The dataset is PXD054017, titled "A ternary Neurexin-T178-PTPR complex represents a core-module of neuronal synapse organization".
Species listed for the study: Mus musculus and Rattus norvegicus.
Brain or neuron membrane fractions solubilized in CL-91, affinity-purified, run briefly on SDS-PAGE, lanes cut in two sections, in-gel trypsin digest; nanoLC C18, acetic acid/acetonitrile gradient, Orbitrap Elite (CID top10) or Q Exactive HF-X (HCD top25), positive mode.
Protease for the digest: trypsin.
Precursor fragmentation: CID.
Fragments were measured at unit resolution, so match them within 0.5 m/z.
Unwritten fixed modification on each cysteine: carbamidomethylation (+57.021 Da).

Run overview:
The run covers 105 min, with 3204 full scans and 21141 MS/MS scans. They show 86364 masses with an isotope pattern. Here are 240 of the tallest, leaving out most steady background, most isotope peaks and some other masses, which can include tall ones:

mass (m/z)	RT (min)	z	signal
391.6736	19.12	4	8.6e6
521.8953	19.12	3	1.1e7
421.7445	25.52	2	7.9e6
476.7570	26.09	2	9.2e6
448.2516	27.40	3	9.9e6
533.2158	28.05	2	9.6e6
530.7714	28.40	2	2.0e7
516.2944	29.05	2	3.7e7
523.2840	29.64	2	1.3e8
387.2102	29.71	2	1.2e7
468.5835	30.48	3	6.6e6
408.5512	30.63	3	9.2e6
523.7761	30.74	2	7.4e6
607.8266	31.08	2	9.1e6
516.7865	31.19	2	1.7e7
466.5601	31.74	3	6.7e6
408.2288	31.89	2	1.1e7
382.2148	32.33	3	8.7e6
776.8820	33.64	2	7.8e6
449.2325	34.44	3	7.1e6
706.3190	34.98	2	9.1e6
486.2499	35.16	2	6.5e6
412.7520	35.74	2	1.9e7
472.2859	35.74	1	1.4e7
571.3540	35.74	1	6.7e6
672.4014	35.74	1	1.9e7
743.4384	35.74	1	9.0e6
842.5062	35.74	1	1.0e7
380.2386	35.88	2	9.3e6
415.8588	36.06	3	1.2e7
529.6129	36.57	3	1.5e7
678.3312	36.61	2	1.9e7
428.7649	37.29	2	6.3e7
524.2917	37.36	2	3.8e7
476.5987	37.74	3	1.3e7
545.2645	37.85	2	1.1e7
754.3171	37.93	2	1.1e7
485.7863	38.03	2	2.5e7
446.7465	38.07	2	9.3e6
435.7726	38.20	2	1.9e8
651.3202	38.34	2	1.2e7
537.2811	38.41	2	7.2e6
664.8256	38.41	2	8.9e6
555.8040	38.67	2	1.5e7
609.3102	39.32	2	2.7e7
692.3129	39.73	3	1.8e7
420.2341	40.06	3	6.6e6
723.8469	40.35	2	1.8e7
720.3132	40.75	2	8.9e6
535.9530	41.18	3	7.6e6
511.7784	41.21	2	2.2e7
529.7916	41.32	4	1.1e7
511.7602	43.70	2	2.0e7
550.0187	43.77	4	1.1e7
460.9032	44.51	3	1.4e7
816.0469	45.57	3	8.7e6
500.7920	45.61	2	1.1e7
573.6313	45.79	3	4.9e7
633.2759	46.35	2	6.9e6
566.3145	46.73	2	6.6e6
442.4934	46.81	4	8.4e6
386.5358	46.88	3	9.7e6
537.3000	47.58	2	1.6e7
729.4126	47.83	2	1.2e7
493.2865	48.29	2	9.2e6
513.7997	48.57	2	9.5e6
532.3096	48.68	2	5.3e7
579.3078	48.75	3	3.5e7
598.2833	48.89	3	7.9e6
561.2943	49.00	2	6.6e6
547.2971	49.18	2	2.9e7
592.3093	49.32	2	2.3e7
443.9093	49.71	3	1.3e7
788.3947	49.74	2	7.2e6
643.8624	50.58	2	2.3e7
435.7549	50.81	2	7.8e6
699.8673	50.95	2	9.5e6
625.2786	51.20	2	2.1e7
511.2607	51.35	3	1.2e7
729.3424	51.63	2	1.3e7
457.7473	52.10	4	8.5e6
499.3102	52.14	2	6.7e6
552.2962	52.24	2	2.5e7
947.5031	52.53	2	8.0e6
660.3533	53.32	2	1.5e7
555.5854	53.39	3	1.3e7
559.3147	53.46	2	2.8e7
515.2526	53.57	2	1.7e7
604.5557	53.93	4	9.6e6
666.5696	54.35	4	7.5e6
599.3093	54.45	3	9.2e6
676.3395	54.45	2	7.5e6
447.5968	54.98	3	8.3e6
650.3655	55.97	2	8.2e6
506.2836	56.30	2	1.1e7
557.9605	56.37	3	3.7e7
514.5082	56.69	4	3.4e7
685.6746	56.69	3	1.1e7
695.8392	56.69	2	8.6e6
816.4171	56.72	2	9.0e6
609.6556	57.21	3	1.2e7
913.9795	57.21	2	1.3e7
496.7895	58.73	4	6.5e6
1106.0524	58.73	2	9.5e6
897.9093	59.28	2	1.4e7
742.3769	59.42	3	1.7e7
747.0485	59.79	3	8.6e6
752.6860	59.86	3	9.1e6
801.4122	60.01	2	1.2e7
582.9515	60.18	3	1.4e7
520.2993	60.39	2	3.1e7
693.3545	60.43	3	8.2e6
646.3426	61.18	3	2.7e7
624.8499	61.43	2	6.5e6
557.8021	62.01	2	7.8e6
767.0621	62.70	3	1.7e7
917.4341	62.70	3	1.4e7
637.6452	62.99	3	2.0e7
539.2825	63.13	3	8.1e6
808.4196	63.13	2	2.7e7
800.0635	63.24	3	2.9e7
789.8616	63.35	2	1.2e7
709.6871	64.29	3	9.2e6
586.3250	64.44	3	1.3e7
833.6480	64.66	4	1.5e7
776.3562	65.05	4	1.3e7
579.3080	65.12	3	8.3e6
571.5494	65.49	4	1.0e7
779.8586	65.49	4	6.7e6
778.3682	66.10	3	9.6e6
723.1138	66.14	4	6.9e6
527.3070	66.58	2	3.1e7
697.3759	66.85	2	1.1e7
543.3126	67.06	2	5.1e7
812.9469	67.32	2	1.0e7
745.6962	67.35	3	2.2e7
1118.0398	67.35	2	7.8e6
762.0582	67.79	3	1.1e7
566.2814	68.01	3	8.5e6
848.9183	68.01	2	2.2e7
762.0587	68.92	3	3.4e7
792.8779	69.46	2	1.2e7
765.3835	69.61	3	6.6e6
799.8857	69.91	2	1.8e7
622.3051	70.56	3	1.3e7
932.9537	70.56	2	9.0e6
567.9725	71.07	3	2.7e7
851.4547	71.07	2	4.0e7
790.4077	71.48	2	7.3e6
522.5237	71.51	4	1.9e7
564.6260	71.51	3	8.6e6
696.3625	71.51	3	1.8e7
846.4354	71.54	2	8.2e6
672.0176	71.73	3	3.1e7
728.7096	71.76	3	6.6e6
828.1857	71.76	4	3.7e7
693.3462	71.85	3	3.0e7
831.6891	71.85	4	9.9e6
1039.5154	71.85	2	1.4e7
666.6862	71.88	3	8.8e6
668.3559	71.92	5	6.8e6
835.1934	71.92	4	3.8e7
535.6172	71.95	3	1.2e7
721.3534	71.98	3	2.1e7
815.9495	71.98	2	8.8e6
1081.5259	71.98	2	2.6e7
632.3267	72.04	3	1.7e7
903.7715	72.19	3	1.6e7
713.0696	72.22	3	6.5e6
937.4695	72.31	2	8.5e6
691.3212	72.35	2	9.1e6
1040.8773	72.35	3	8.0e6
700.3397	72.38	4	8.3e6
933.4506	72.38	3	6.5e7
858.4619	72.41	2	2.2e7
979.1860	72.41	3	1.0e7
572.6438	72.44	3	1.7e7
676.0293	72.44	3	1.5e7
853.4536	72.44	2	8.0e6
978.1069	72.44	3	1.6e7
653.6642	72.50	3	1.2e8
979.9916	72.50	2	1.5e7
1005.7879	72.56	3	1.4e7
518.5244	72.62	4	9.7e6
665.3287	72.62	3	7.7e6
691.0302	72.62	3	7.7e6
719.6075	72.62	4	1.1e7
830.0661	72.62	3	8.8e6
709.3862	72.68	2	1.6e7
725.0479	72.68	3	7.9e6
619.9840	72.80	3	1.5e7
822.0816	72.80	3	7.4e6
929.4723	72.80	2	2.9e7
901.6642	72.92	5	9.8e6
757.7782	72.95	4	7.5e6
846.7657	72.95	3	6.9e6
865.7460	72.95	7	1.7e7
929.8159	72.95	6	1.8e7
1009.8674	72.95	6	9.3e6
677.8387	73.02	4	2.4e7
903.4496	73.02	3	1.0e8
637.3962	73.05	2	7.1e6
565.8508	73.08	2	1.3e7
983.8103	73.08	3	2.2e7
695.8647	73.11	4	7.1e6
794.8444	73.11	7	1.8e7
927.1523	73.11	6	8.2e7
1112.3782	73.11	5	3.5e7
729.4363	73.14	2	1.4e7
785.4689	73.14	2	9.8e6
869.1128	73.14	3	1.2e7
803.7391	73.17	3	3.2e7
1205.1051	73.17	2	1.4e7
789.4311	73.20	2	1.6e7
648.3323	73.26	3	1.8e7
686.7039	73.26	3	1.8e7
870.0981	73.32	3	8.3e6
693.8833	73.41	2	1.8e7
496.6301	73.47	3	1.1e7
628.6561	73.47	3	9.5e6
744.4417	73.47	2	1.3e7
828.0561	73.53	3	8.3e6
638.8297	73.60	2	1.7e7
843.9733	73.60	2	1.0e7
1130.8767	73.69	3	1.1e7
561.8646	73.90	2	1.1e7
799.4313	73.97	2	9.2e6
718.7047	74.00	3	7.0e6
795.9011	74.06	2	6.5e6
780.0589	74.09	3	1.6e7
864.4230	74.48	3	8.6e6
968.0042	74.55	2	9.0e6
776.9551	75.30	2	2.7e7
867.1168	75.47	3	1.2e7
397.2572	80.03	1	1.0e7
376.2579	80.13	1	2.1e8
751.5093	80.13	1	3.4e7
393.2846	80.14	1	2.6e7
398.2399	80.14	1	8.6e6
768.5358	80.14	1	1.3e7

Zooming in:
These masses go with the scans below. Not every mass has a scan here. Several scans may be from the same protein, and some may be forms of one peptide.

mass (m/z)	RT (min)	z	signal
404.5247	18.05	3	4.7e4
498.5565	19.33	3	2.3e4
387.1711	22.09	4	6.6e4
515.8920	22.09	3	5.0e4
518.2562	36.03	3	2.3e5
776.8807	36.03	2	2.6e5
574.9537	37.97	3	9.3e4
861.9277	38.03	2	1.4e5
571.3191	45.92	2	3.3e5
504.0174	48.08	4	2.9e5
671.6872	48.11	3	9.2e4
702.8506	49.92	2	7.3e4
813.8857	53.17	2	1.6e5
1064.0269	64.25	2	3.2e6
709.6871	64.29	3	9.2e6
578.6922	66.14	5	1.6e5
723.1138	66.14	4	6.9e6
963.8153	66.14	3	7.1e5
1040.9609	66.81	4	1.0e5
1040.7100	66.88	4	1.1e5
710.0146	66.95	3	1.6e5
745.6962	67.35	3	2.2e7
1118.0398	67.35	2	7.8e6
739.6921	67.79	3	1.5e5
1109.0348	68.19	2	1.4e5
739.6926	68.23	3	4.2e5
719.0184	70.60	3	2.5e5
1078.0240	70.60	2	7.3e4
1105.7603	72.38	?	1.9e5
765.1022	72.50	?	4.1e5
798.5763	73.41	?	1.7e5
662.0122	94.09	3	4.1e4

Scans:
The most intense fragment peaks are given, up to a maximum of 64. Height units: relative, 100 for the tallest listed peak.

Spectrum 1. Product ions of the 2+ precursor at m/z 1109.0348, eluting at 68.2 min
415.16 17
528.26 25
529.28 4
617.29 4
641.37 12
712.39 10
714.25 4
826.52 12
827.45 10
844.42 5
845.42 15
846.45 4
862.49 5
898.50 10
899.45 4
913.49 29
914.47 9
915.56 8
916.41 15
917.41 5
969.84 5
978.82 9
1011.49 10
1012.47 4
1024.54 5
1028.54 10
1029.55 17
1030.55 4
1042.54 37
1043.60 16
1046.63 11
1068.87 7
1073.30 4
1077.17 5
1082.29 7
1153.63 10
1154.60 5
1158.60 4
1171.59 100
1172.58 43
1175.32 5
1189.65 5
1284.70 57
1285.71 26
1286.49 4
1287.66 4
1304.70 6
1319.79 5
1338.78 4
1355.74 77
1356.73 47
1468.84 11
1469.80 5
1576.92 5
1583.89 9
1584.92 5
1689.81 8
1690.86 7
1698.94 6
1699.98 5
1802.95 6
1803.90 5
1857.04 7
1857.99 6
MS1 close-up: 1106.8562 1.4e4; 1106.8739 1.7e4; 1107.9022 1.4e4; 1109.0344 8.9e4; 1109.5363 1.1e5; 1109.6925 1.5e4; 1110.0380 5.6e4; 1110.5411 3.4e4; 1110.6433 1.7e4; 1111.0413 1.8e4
Ions assigned: y4 = 415.16, y5 +I = 528.26, y6 +I = 641.37, y7 +A = 712.39, y8 +N = 826.52, y9 +S = 913.49, y10 +E = 1042.54, y11 +E = 1171.59, y12 +I = 1284.70, y13 +A = 1355.74, y14 +I = 1468.84, y15 +D = 1583.89, y16 +D = 1698.94, y18 +GT = 1857.04, y19 2+ +V = 978.82, b8 = 862.49, b10 +AI = 1046.63, b12 +EE = 1304.70, b15 +SNA = 1576.92, b16 +I = 1689.81, b17 +I = 1802.95, y10-H2O = 1024.54, y11-H2O = 1153.63, y13-NH3 = 1338.78, b6-NH3 = 617.29, b8-H2O = 844.42, b8-NH3 = 845.42, b9-NH3 = 916.41, b10-H2O = 1028.54, b10-NH3 = 1029.55, b11-NH3 = 1158.60, b12-NH3 = 1287.66, y5 isotope = 529.28, b8-NH3 isotope = 846.45, y9 isotope = 914.47, b9-NH3 isotope = 917.41, b10-NH3 isotope = 1030.55, y10 isotope = 1043.60, y11 isotope = 1172.58, y12 isotope = 1285.71, y13 isotope = 1356.73, y14 isotope = 1469.80, y15 isotope = 1584.92, b16 isotope = 1690.86, y16 isotope = 1699.98, b17 isotope = 1803.90, y18 isotope = 1857.99
Top candidate: FNVGTDDIAIEESNAIIND(-h2o)GK
Certainty: 85%
Other candidates: another sequence or form (confidence 15%)
Protein: Neurexin-1 (Nrxn1, Q9CS84)

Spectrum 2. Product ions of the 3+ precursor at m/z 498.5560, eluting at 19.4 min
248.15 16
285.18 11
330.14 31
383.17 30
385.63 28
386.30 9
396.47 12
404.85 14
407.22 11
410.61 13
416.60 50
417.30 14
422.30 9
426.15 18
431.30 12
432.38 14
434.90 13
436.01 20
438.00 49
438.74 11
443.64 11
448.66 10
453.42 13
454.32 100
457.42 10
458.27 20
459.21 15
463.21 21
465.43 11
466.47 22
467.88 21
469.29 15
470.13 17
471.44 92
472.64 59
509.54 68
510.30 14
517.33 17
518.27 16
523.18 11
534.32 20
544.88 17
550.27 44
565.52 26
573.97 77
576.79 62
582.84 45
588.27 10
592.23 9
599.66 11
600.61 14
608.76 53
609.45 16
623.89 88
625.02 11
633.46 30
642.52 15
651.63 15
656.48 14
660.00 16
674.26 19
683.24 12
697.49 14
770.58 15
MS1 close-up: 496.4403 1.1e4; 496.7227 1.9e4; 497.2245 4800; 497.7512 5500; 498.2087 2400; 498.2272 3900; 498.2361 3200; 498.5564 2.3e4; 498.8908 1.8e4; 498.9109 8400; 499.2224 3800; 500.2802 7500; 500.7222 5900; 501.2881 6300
Ions assigned: y4 = 534.32, y5 +V = 633.46, y6 +H = 770.58, y7 2+ +H = 454.32, y9 2+ +EQ = 582.84, y10 2+ +M(ox) = 656.48, y10 3+ = 438.00, b3 +(pyro)-QAM(ox) = 330.14, b9 2+ = 544.88, b10 2+ +Q = 608.76, b11 2+ +M = 674.26
Top candidate: (pyro)-QAM(ox)EQHHVQQMK
Certainty: 99%
Protein: Myosin phosphatase Rho-interacting protein (Mprip, Q5SWZ5)

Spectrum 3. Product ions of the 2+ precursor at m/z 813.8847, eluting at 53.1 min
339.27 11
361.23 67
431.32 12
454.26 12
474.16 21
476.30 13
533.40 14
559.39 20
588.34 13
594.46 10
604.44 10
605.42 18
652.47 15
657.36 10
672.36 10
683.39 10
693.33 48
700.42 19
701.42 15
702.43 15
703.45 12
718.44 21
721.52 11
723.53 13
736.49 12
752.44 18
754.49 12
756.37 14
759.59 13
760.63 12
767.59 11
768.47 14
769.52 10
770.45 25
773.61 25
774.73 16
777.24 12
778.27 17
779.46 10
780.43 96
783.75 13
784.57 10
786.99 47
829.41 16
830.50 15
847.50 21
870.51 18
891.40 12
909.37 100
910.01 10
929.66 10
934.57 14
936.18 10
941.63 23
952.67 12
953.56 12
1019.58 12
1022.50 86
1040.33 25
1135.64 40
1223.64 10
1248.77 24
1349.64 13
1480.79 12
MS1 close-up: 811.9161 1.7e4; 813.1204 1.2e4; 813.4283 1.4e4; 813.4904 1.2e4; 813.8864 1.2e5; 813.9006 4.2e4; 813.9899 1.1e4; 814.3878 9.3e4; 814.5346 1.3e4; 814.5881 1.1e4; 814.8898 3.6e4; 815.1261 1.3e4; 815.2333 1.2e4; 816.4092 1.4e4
Ions assigned: y4 = 533.40, y5 +C = 693.33, y6 +S = 780.43, y7 +E = 909.37, y8 +L = 1022.50, y9 +L = 1135.64, y10 +L = 1248.77, y11 +T = 1349.64, b5 = 605.42, b6 +L = 718.44, b7 +E = 847.50, b8 +S = 934.57, b10 +CE = 1223.64, b12 +QE = 1480.79, y7-H2O = 891.40, b3-H2O = 361.23, b5-NH3 = 588.34, b6-H2O = 700.42, b7-H2O = 829.41
Top candidate: NYTLLLESCEQEK
Certainty: 99%
Protein: Myosin phosphatase Rho-interacting protein (Mprip, Q5SWZ5)

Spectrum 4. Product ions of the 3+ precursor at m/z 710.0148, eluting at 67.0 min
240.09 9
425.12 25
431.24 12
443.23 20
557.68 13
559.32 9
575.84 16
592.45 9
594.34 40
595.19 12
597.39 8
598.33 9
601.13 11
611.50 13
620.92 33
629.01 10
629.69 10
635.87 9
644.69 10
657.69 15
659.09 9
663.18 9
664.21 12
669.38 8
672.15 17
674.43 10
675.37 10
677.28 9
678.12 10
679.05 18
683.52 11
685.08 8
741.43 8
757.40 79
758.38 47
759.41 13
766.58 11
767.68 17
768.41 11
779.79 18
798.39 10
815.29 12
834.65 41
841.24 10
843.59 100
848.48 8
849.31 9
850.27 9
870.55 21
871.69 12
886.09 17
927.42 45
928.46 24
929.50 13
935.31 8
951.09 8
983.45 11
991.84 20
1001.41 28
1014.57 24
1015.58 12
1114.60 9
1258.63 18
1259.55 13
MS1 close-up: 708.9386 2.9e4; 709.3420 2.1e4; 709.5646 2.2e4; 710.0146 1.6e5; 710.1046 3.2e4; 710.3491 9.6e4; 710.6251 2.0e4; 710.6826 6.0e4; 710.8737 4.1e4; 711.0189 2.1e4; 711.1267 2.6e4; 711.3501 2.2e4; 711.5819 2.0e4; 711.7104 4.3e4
Ions assigned: y4 = 431.24, y5 +Y = 594.34, y6 +Y = 757.40, y7 +L = 870.55, y8 +G = 927.42, y9 +S = 1014.57, y11 2+ +Q(deam)L = 629.01, y12 2+ +G = 657.69, y15 2+ +PFQ = 843.59, b4 = 443.23, b9 = 1001.41, b10 +L = 1114.60, b12 +SG = 1258.63, y15-H2O 2+ = 834.65, b2-H2O = 240.09, b7-NH3 = 798.39, b9-H2O = 983.45, b11-H2O 2+ = 592.45, b12-H2O 2+ = 620.92, y5 isotope = 595.19, y6 isotope = 758.38, y7 isotope = 871.69, y8 isotope = 928.46, y9 isotope = 1015.58, b12 isotope = 1259.55
Top candidate: EQGQPFQGQ(deam)LSGLYYNGLK
Certainty: 90%
Other candidates: EQGQPFQ(deam)GQLSGLYYNGLK (confidence 5%)
Too few site-determining ions to place the modification firmly.
Protein: Neurexin-1 (Nrxn1, Q9CS84)

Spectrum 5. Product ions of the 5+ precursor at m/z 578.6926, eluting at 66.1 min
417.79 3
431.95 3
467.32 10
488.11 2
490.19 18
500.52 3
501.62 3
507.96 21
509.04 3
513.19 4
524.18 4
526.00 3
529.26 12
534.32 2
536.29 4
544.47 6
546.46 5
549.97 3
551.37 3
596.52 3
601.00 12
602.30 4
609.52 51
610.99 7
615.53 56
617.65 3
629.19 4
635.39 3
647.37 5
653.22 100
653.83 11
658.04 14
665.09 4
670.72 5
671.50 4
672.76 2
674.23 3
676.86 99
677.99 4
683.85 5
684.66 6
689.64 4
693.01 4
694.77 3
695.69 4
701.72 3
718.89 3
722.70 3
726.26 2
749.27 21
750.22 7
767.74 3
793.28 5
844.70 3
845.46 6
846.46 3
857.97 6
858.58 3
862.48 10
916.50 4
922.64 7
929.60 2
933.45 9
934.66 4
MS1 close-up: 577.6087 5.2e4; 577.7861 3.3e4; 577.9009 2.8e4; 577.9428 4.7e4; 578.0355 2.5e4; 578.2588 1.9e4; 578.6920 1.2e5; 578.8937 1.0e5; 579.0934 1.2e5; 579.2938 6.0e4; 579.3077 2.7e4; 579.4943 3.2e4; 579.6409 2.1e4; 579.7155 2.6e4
Ions assigned: y10 2+ = 601.00, y14 3+ = 529.26, y16 3+ +EE = 615.53, y17 3+ +I = 653.22, y18 3+ +A = 676.86, b7 = 749.27, b8 +I = 862.48, b9 +A = 933.45, b9 2+ = 467.32
Top candidate: FNVGTDDIAIEESNAIINDGKYHVVR
Certainty: 90%
Protein: Neurexin-1 (Nrxn1, Q9CS84)

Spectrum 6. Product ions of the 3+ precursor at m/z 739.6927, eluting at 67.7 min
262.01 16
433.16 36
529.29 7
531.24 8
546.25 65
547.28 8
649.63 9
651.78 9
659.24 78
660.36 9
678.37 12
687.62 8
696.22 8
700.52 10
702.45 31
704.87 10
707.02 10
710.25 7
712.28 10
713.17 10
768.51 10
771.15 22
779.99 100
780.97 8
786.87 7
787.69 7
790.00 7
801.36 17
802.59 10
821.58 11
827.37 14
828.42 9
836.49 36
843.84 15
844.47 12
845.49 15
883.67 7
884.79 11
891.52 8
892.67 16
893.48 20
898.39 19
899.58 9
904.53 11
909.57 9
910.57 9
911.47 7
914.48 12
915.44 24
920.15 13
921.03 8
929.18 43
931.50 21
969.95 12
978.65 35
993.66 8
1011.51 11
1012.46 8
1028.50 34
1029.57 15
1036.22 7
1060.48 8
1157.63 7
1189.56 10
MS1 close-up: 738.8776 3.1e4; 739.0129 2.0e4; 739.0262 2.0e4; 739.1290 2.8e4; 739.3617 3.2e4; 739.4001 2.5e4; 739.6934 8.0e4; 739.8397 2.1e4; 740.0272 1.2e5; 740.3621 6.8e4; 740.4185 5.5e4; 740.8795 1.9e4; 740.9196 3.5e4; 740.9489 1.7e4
Ions assigned: y4 = 433.16, y5 +I = 546.25, y6 +I = 659.24, y8 +NA = 844.47, y9 +S = 931.50, y10 +E = 1060.48, y10 2+ = 531.24, y11 +E = 1189.56, y12 2+ +I = 651.78, y15 2+ +DIA = 801.36, y18 2+ +GT(-h2o)D = 929.18, y19 2+ +V = 978.65, b2 +FN = 262.01, b9 = 915.44, b10 +I = 1028.50, b11 +E = 1157.63, b15 2+ = 779.99, b16 2+ +I = 836.49, b20 2+ = 1036.22, y5-NH3 = 529.29, y9-NH3 = 914.48, y17-H2O 2+ = 891.52, b9-NH3 = 898.39, b10-NH3 = 1011.51, b13-H2O 2+ or y13-H2O 2+ = 678.37, y13 2+ or b13 2+ = 687.62, y5 isotope = 547.28, y6 isotope = 660.36, b9-NH3 isotope = 899.58, b10-NH3 isotope = 1012.46, b10 isotope = 1029.57
Top candidate: FNVGT(-h2o)DDIAIEESNAIINDGK
Certainty: 40%
Other candidates: FNVGTD(-h2o)DIAIEESNAIINDGK (confidence 35%); FNVGTDD(-h2o)IAIEESNAIINDGK (confidence 10%); another sequence or form (confidence 15%)
Too few site-determining ions to place the modification firmly.
Protein: Neurexin-1 (Nrxn1, Q9CS84)

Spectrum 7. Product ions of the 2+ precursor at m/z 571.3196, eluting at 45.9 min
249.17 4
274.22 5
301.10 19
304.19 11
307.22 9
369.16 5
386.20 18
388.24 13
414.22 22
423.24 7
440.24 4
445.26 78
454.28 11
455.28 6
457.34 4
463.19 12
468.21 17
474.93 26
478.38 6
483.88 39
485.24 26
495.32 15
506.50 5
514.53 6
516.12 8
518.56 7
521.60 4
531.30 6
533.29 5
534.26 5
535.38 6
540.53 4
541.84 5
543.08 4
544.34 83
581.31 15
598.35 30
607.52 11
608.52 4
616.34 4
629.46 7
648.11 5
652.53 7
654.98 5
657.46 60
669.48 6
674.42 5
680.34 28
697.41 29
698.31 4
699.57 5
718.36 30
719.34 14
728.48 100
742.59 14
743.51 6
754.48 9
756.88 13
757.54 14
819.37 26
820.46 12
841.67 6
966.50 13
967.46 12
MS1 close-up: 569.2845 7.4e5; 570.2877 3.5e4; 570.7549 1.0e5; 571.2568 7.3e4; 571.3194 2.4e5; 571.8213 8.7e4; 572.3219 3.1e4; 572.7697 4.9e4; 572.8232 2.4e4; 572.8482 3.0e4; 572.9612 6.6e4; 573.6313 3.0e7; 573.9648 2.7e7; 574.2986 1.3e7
Ions assigned: y2 +VR = 274.22, y3 +N = 388.24, y4 +G = 445.26, y5 +V = 544.34, y6 +I = 657.46, y7 +A = 728.48, y8 +I = 841.67, y9 2+ +N = 478.38, b3 +DAN = 301.10, b4 +I = 414.22, b5 +A = 485.24, b6 +I = 598.35, b7 +V = 697.41, b8 +G = 754.48, b5-NH3 = 468.21, b6-NH3 = 581.31, b7-NH3 = 680.34, a4 = 386.20, b7 isotope = 698.31
Top candidate: DANIAIVGNVR
Certainty: 99%
Protein: Neurexin-1 (Nrxn1, Q9CS84)

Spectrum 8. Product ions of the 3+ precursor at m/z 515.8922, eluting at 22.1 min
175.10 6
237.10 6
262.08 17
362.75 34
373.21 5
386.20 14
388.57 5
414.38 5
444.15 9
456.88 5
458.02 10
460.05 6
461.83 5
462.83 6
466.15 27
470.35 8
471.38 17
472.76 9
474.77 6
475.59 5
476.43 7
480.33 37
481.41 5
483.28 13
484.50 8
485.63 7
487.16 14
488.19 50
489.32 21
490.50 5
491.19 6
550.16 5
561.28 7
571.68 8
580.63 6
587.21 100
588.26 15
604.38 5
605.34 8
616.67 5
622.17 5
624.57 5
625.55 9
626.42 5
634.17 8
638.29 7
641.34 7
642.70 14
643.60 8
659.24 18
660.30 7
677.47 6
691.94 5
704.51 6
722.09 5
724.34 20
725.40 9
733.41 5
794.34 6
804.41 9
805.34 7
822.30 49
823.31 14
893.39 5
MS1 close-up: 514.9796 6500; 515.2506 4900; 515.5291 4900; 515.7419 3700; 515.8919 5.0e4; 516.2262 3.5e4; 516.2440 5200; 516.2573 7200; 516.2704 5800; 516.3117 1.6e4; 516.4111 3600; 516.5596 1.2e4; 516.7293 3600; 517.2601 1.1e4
Ions assigned: y1 +R = 175.10, y2 +S = 262.08, y3 +E(-h2o) = 373.21, y4 +D = 488.19, y5 +V = 587.21, y6 +H = 724.34, y6 2+ = 362.75, y7 2+ +Y = 444.15, y10 2+ +EGS = 580.63, y11 2+ +D = 638.29, b3 +NRD = 386.20, b6 +EGS = 659.24, b7 +Y = 822.30, b8 2+ +H = 480.33, b11 2+ +VDE(-h2o) = 642.70, b12 3+ +S = 458.02, y10-H2O 2+ = 571.68, b8-H2O 2+ = 471.38, a4 = 487.16, y4 isotope = 489.32, y5 isotope = 588.26, b6 isotope = 660.30, y6 isotope = 725.40, b7 isotope = 823.31
Top candidate: NRDEGSYHVDE(-h2o)SR
Certainty: 65%
Other candidates: NRDEGSYHVD(-h2o)ESR (confidence 20%); another sequence or form (confidence 15%)
Too few site-determining ions to place the modification firmly.
Protein: Neurexin-1 (Nrxn1, Q9CS84)

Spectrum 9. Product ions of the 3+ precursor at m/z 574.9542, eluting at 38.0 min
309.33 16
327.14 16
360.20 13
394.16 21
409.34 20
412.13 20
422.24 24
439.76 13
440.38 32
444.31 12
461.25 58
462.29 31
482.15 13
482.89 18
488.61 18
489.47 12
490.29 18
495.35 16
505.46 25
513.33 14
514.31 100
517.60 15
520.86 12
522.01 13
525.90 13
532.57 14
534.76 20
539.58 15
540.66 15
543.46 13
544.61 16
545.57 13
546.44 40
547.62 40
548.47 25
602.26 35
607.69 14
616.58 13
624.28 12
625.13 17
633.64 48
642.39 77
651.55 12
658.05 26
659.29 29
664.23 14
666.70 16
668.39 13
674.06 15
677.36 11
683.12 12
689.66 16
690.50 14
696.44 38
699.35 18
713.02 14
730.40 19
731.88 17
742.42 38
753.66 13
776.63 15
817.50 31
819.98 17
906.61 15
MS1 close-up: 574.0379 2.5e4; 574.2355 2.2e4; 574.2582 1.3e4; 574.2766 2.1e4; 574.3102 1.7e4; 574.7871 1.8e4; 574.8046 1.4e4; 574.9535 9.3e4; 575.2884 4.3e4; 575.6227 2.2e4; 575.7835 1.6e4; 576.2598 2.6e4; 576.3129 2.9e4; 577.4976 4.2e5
Ions assigned: y3 +QGR = 360.20, y5 +NQ = 602.26, y6 +Q = 730.40, y7 +S = 817.50, y7 2+ = 409.34, y9 2+ +PL = 514.31, y11 2+ +QQ = 642.39, y13 2+ +SL = 742.42, b3 +(pyro)-QQS = 327.14, b4 +L = 440.38, b6 +QQ = 696.44, b8 +PL = 906.61
Top candidate: (pyro)-QQSLQQPLSQNQQGR
Certainty: 99%
Protein: Synaptotagmin-7 (Syt7, A0A498WGM0)

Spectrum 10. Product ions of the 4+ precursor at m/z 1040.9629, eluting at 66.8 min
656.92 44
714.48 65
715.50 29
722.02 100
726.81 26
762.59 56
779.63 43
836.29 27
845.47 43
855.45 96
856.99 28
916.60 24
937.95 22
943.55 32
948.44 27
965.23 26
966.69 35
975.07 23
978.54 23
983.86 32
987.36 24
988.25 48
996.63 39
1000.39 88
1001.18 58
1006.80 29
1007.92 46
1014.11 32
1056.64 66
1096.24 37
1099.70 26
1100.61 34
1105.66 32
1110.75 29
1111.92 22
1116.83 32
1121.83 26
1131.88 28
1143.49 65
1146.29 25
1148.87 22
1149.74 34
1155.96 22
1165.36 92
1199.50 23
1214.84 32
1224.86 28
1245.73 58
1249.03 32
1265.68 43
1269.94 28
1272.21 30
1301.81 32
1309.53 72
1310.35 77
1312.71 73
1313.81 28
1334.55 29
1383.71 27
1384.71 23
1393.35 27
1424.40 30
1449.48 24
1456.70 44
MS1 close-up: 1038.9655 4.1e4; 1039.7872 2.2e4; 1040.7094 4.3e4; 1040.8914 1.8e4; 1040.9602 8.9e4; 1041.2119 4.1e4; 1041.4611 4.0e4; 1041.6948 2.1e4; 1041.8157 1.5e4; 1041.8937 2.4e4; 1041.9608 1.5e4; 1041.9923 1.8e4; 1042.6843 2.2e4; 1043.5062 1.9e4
Ions assigned: y11 = 1056.64, y21 2+ = 1116.83, y22 2+ +P = 1165.36, y24 2+ +EC = 1309.53, y27 2+ +ASA = 1424.40, b9 = 987.36, b10 +I = 1100.61, b12 +LV = 1312.71, b13 +A = 1383.71, b19 2+ = 1007.92, b24 2+ = 1301.81, y16 2+ or b16 2+ = 836.29, b12 isotope = 1313.81, b13 isotope = 1384.71
Top candidate: EPISQTTDDILVASAECPSDDEDIDPCEPSSGGLANPTR as its M+2 isotope
Certainty: 90%
Protein: Neurexin-1 (Nrxn1, Q9CS84)

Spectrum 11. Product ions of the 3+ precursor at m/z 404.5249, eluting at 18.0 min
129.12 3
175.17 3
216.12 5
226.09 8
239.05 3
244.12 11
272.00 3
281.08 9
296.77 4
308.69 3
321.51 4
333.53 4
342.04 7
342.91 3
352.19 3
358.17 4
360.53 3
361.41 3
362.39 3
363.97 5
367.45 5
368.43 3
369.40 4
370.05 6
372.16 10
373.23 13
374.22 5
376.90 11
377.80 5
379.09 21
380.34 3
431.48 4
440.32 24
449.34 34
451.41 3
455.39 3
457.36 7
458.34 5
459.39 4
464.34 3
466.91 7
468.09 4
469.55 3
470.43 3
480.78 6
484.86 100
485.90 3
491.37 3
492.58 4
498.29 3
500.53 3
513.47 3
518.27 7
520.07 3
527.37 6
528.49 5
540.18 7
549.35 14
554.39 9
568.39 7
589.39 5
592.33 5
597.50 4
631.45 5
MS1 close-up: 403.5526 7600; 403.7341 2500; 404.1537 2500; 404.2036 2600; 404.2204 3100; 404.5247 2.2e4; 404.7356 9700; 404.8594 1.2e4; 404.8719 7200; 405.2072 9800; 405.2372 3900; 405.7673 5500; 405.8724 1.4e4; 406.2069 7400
Ions assigned: nothing assigned
Top candidate: no confident match

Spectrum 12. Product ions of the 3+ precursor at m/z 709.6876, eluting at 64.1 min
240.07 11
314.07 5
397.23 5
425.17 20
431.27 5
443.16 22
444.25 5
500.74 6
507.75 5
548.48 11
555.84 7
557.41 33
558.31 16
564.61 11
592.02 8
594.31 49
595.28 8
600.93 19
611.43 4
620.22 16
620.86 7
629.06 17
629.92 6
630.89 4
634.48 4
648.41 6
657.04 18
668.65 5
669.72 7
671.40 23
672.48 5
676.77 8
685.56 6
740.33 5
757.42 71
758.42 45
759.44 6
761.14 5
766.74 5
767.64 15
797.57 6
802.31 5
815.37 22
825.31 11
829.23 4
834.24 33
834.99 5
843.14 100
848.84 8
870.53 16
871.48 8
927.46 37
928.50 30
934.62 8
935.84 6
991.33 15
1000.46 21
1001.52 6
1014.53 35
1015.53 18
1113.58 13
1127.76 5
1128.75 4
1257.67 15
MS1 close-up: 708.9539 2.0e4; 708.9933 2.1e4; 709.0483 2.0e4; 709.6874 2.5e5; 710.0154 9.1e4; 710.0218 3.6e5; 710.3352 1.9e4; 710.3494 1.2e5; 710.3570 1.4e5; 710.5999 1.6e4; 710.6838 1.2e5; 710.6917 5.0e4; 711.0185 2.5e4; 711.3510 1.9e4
Relative to scan 4, this peptide measures about 0.98 Da lighter. Recurring here: that scan's b4, y4, y5, y6, y7, y8, y9 and y15 2+.
Ions assigned: y4 = 431.27, y5 +Y = 594.31, y6 +Y = 757.42, y7 +L = 870.53, y8 +G = 927.46, y9 +S = 1014.53, y9 2+ = 507.75, y10 +L = 1127.76, y10 2+ = 564.61, y12 2+ +GQ = 657.04, y15 2+ +PFQ = 843.14, b4 = 443.16, b7 +PFQ = 815.37, b9 +GQ = 1000.46, b9 2+ = 500.74, b10 +L = 1113.58, b10 2+ = 557.41, b11 2+ +S = 600.93, b12 +G = 1257.67, b14 2+ +LY = 767.64, b15 2+ +Y = 848.84, b17 2+ +NG = 934.62, y6-NH3 = 740.33, b2-H2O = 240.07, b4-H2O = 425.17, b10-H2O 2+ = 548.48, b11-H2O 2+ = 592.02, b13-H2O 2+ = 676.77, b4 isotope = 444.25, y5 isotope = 595.28, y6 isotope = 758.42, y7 isotope = 871.48, b9 isotope = 1001.52, y9 isotope = 1015.53, y10 isotope = 1128.75
Top candidate: EQGQPFQGQLSGLYYNGLK
Certainty: 99%
Protein: Neurexin-1 (Nrxn1, Q9CS84)

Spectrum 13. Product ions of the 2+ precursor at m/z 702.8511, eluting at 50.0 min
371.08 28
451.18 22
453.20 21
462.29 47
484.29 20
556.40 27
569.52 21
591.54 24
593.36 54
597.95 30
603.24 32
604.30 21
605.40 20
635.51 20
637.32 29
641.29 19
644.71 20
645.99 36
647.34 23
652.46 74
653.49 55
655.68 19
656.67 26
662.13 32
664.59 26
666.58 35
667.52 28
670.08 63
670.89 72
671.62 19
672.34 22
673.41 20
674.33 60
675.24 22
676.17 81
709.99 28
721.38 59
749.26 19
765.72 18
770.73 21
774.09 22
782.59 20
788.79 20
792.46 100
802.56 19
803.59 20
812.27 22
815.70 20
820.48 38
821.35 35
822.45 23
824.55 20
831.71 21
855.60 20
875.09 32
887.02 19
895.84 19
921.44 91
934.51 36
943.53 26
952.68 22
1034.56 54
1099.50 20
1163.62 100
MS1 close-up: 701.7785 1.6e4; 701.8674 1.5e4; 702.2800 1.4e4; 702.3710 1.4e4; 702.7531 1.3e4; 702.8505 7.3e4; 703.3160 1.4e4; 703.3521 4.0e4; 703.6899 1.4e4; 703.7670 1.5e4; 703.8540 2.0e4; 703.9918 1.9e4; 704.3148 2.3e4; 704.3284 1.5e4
Ions assigned: y4 = 462.29, y5 +M = 593.36, y6 +Q = 721.38, y7 +A = 792.46, y8 +E = 921.44, y9 +L = 1034.56, y10 +E = 1163.62, b4 = 484.29, b8 = 943.53, b10 +GV = 1099.50
Top candidate: IQELEAQMGVMR
Certainty: 99%
Protein: Myosin phosphatase Rho-interacting protein (Mprip, Q5SWZ5)

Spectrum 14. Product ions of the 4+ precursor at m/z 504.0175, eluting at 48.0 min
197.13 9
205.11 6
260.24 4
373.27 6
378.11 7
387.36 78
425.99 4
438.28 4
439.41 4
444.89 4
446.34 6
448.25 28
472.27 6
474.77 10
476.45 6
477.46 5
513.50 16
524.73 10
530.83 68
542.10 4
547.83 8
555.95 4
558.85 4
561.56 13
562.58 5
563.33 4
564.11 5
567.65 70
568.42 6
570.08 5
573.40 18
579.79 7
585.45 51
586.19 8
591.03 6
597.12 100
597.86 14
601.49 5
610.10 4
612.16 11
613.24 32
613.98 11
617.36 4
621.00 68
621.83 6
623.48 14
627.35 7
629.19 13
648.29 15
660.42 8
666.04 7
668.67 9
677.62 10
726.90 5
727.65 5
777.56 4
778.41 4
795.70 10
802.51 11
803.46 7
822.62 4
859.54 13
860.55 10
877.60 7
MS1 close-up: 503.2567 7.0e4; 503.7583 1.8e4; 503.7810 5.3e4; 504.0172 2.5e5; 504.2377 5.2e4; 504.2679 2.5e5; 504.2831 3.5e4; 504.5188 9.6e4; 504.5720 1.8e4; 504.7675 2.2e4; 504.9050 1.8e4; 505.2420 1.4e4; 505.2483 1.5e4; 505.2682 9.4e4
Ions assigned: y2 +IK = 260.24, y3 +L = 373.27, y6 2+ +ERD = 387.36, y8 2+ +HD = 513.50, y10 2+ +SL = 613.24, y11 2+ +Q = 677.62, y12 2+ +V = 726.90, y13 2+ +H = 795.70, y13 3+ = 530.83, y14 2+ +Q = 859.54, y14 3+ = 573.40, y15 3+ +A = 597.12, b6 = 660.42, b8 2+ +QS = 438.28, b11 2+ +LHD = 621.00, b15 2+ = 877.60, b15 3+ = 585.45, a2 = 197.13
Top candidate: (pyro)-QLAQHVQSLHDERDLIK
Certainty: 99%
Protein: Myosin phosphatase Rho-interacting protein (Mprip, Q5SWZ5)

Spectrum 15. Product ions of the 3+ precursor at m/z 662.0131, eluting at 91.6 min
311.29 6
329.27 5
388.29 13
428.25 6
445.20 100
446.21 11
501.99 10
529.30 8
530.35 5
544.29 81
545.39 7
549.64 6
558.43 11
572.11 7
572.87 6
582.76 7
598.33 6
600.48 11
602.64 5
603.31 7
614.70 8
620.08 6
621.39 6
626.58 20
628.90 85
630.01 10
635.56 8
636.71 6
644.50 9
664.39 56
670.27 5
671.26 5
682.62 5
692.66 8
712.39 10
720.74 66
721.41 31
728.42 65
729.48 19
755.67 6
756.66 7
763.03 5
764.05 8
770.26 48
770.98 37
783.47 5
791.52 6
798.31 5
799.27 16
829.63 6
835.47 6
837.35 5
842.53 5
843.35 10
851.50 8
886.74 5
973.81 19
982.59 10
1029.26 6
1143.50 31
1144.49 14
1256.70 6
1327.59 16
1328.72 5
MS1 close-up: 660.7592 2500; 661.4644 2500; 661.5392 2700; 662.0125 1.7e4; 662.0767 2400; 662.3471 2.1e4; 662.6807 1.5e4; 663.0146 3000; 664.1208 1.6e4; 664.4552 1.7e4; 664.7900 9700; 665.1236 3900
Compared with scan 7, this peptide measures about 842.39 Da heavier. Shared peaks include that scan's y3, y4, y5 and y7. Moved by the same mass: scan 7's b3 to 1143.50 (b11 here), b4 to 1256.70 (b12 here), b5 to 1327.59 (b13 here).
Ions assigned: y3 +NVR = 388.29, y4 +G = 445.20, y5 +V = 544.29, y6 2+ +I = 329.27, y7 +A = 728.42, y15 2+ = 764.05, y16 2+ +M = 829.63, b5 = 529.30, b6 +A = 600.48, b8 +EN = 843.35, b11 +DAN = 1143.50, b12 +I = 1256.70, b13 +A = 1327.59, b13 2+ = 664.39, b14 2+ +I = 720.74, b15 2+ +V = 770.26, b16 2+ +G = 799.27, y4-NH3 = 428.25, y4 isotope = 446.21, y5 isotope = 545.39, y7 isotope = 729.48, b11 isotope = 1144.49, b13 isotope = 1328.72
Top candidate: VLNMAAENDANIAIVGNVR
Certainty: 99%
Protein: Neurexin-1 (Nrxn1, Q9CS84)

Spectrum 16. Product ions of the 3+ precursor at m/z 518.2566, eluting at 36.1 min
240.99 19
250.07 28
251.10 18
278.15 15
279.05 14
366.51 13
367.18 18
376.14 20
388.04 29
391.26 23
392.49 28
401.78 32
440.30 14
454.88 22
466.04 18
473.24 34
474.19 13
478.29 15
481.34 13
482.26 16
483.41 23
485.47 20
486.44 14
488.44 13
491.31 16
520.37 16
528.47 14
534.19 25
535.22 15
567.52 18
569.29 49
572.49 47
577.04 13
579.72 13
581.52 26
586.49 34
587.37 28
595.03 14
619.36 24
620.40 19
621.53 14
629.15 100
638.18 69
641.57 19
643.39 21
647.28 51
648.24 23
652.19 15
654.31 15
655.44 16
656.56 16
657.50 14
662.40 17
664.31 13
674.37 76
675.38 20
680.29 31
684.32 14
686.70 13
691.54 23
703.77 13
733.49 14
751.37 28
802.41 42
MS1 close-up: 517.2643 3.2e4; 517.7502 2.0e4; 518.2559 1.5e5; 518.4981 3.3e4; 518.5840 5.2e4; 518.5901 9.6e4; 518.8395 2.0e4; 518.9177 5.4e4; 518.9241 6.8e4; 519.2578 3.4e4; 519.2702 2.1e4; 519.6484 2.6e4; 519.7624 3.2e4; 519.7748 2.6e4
Ions assigned: y5 = 473.24, y6 +N = 587.37, y7 +S = 674.37, y8 +Q = 802.41, y8 2+ = 401.78, y13 2+ = 638.18, b2 +NY = 278.15, b3 +I = 391.26, b4 +S = 478.29, b6 +N(deam)S = 680.29, b7 +A = 751.37, b7 2+ = 376.14, b8 2+ +Q = 440.30, b13 2+ = 654.31, a2 = 250.07, b11 2+ or y6-H2O = 569.29, y5 isotope = 474.19, y7 isotope = 675.38
Top candidate: NYISN(deam)SAQSNGAVVK
Certainty: 85%
Other candidates: N(deam)YISNSAQSNGAVVK (confidence 10%)
Too few site-determining ions to place the modification firmly.
Protein: Neurexin-1 (Nrxn1, Q9CS84) (or a close relative)

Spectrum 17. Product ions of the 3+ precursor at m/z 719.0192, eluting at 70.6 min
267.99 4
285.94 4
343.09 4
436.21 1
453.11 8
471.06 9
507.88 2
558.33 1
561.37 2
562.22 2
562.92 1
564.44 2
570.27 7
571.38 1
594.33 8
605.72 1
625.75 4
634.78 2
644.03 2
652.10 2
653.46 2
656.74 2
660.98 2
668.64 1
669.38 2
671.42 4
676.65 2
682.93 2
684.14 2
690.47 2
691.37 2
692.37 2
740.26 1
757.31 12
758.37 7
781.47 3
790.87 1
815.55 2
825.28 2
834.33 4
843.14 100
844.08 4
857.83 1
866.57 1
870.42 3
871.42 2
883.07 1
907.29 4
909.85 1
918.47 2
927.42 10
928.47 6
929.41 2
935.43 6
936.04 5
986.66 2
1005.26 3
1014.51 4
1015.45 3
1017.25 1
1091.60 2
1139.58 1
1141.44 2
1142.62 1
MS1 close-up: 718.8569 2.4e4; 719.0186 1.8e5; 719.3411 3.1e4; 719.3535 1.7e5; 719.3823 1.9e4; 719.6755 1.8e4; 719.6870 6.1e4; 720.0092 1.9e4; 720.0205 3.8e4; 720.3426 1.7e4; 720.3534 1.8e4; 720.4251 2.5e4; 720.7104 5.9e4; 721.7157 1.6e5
Against scan 12, this peptide measures about 27.99 Da heavier. The peaks in common include that scan's y5, y6, y7, y8 and y9. Moved by the same mass, divided by the ion's charge: that scan's b4 to 471.06, b14 2+ to 781.47.
Ions assigned: y5 = 594.33, y6 +Y = 757.31, y7 +L = 870.42, y8 +G = 927.42, y9 +S = 1014.51, y17 2+ = 935.43, b2 +(fo)-EQ = 285.94, b3 +G = 343.09, b4 +Q = 471.06, b14 2+ = 781.47, b2-H2O = 267.99, b4-H2O = 453.11, b7-H2O = 825.28, b10-H2O 2+ = 562.22, y15 2+ or b7 = 843.14, y6 isotope = 758.37, y7 isotope = 871.42, y8 isotope = 928.47, y9 isotope = 1015.45
Top candidate: (fo)-EQGQPFQGQLSGLYYNGLK
Certainty: 85%
Other candidates: another sequence or form (confidence 15%)
Protein: Neurexin-1 (Nrxn1, Q9CS84)

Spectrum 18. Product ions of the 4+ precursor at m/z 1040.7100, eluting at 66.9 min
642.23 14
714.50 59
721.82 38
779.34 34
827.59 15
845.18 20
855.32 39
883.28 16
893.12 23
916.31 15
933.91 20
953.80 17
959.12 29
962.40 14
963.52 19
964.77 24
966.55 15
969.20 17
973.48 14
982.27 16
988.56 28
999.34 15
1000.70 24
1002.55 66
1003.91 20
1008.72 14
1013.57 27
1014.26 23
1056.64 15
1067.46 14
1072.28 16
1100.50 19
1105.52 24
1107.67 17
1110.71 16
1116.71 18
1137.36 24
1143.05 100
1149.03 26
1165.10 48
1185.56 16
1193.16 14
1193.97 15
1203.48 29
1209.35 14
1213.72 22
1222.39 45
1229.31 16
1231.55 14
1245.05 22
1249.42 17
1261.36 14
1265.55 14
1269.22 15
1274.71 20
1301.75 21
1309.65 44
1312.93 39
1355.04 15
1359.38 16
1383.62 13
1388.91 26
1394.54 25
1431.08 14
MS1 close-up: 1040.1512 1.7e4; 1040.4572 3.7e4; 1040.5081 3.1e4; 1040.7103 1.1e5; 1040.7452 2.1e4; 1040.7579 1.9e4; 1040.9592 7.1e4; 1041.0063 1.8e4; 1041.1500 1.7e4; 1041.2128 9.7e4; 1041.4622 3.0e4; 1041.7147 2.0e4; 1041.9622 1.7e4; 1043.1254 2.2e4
Ions assigned: y11 = 1056.64, y12 +E = 1185.56, y14 2+ +PC = 721.82, y15 2+ +D = 779.34, y21 2+ = 1116.71, y22 2+ +P = 1165.10, y24 2+ +EC = 1309.65, y26 2+ +SA = 1388.91, b10 = 1100.50, b11 +L = 1213.72, b12 +V = 1312.93, b24 2+ = 1301.75, b25 2+ +D = 1359.38, y23 2+ or b23 2+ = 1245.05
Top candidate: EPISQTTDDILVASAECPSDDEDIDPCEPSSGGLANPTR as its M+1 isotope
Certainty: 90%
Protein: Neurexin-1 (Nrxn1, Q9CS84)

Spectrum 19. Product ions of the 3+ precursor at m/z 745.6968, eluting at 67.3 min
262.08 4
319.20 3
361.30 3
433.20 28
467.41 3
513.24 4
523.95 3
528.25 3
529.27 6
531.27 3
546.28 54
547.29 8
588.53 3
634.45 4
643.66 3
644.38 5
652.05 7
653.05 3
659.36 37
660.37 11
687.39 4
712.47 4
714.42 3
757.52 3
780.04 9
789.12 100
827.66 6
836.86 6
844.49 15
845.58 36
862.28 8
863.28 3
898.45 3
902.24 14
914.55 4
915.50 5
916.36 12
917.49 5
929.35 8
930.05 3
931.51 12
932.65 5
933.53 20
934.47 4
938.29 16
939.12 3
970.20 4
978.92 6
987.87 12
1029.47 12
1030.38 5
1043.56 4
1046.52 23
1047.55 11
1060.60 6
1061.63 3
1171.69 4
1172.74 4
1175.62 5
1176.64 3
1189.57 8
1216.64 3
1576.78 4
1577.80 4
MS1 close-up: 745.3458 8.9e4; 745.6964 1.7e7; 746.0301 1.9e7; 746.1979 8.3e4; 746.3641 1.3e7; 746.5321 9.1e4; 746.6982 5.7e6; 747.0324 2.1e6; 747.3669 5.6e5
Compared with scan 1, the neutral mass is about 18.01 Da heavier. The peaks in common include that scan's b8, b10 and b15. Moved by the same mass: scan 1's y4 to 433.20, y5 to 546.28, y6 to 659.36, y8 to 844.49, y9 to 931.51.
Ions assigned: y3 +DGK = 319.20, y4 +N = 433.20, y5 +I = 546.28, y6 +I = 659.36, y8 +NA = 844.49, y9 +S = 931.51, y10 +E = 1060.60, y11 +E = 1189.57, y12 2+ +I = 652.05, y18 2+ = 938.29, y19 2+ +V = 987.87, b2 +FN = 262.08, b3 +V = 361.30, b8 = 862.28, b9 +A = 933.53, b10 +I = 1046.52, b10 2+ = 523.95, b11 +E = 1175.62, b11 2+ = 588.53, b15 = 1576.78, b15 2+ = 789.12, b16 2+ +I = 845.58, b17 2+ +I = 902.24, y5-H2O = 528.25, y5-NH3 = 529.27, y7-H2O = 712.47, y9-NH3 = 914.55, b9-H2O = 915.50, b9-NH3 = 916.36, b10-NH3 = 1029.47, b15-H2O 2+ = 780.04, y18-NH3 2+ or y18-H2O 2+ = 929.35, y5 isotope = 547.29, y6 isotope = 660.37, b8 isotope = 863.28, b9-NH3 isotope = 917.49, y9 isotope = 932.65, b9 isotope = 934.47, b10-NH3 isotope = 1030.38, b10 isotope = 1047.55, y10 isotope = 1061.63, b11 isotope = 1176.64, b15 isotope = 1577.80
Top candidate: FNVGTDDIAIEESNAIINDGK
Certainty: 99%
Protein: Neurexin-1 (Nrxn1, Q9CS84)

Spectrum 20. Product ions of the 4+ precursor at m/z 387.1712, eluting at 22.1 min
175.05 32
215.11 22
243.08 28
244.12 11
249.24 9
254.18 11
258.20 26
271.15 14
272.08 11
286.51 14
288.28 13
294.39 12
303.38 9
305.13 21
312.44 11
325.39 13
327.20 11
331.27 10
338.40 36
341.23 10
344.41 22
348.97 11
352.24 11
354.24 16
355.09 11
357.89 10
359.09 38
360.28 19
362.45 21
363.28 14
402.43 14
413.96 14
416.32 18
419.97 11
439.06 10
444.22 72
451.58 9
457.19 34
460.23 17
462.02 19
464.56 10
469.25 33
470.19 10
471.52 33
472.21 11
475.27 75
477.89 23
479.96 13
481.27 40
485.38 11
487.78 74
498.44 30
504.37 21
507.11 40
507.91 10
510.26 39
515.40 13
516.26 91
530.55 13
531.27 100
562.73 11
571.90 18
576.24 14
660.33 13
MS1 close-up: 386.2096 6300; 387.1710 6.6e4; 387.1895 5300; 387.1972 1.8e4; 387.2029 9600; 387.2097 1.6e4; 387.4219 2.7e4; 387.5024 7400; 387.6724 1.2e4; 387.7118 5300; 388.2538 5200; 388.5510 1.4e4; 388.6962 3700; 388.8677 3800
Ions assigned: y1 +R = 175.05, y7 2+ = 444.22, y8 2+ +S = 487.78, y9 2+ +G = 516.26, b2 +NR = 271.15
Top candidate: NRDEGSYHVDES(-h2o)R
Certainty: 65%
Other candidates: NRDEGSYHVDE(-h2o)SR (confidence 15%); NRDEGSYHVD(-h2o)ESR (confidence 5%)
Too few site-determining ions to place the modification firmly.
Protein: Neurexin-1 (Nrxn1, Q9CS84)

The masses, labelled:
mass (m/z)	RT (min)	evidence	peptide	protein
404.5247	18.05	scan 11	not assigned	-
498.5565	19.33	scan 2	(pyro)-QAM(ox)EQHHVQQMK	Mprip
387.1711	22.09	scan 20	NRDEGSYHVDES(-h2o)R (site uncertain)	Nrxn1
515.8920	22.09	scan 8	NRDEGSYHVDE(-h2o)SR (site uncertain)	Nrxn1
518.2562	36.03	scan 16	NYISN(deam)SAQSNGAVVK (site uncertain)	Nrxn1 (or a close relative)
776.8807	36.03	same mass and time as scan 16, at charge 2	NYISN(deam)SAQSNGAVVK (site uncertain)	Nrxn1 (or a close relative)
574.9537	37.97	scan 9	(pyro)-QQSLQQPLSQNQQGR	Syt7
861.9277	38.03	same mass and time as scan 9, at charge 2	(pyro)-QQSLQQPLSQNQQGR	Syt7
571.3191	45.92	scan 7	DANIAIVGNVR	Nrxn1
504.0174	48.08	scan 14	(pyro)-QLAQHVQSLHDERDLIK	Mprip
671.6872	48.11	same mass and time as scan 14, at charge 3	(pyro)-QLAQHVQSLHDERDLIK	Mprip
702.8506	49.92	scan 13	IQELEAQMGVMR	Mprip
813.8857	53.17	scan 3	NYTLLLESCEQEK	Mprip
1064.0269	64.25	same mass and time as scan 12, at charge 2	EQGQPFQGQLSGLYYNGLK	Nrxn1
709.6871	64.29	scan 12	EQGQPFQGQLSGLYYNGLK	Nrxn1
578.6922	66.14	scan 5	FNVGTDDIAIEESNAIINDGKYHVVR	Nrxn1
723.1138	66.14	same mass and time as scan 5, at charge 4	FNVGTDDIAIEESNAIINDGKYHVVR	Nrxn1
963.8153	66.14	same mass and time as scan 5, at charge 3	FNVGTDDIAIEESNAIINDGKYHVVR	Nrxn1
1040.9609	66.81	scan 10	EPISQTTDDILVASAECPSDDEDIDPCEPSSGGLANPTR as its M+2 isotope	Nrxn1
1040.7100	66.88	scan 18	EPISQTTDDILVASAECPSDDEDIDPCEPSSGGLANPTR as its M+1 isotope	Nrxn1
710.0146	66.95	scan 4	EQGQPFQGQ(deam)LSGLYYNGLK (site uncertain)	Nrxn1
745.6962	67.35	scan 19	FNVGTDDIAIEESNAIINDGK	Nrxn1
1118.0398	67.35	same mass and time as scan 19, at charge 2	FNVGTDDIAIEESNAIINDGK	Nrxn1
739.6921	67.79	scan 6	FNVGT(-h2o)DDIAIEESNAIINDGK (site uncertain)	Nrxn1
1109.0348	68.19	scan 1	FNVGTDDIAIEESNAIIND(-h2o)GK	Nrxn1
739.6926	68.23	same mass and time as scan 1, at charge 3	FNVGTDDIAIEESNAIIND(-h2o)GK	Nrxn1
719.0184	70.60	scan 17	(fo)-EQGQPFQGQLSGLYYNGLK	Nrxn1
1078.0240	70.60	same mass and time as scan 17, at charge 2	(fo)-EQGQPFQGQLSGLYYNGLK	Nrxn1
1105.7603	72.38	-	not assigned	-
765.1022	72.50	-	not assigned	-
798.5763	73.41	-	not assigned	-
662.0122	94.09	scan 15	VLNMAAENDANIAIVGNVR	Nrxn1

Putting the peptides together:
- Scans 1, 4, 5, 6, 7, 8, 10, 12, 15, 16, 17, 18, 19 and 20: 8 peptides of Neurexin-1 (Nrxn1, Q9CS84). These scans cover residues 1198-1223, 1295-1332, 1379-1417 and 1464-1491 of its 1514 residues. 1 of the peptides could also come from a close relative.
- Scans 2, 3, 13 and 14: 4 peptides of Myosin phosphatase Rho-interacting protein (Mprip, Q5SWZ5). These scans cover residues 866-878, 940-956, 1828-1839 and 1914-1925 of its 2269 residues.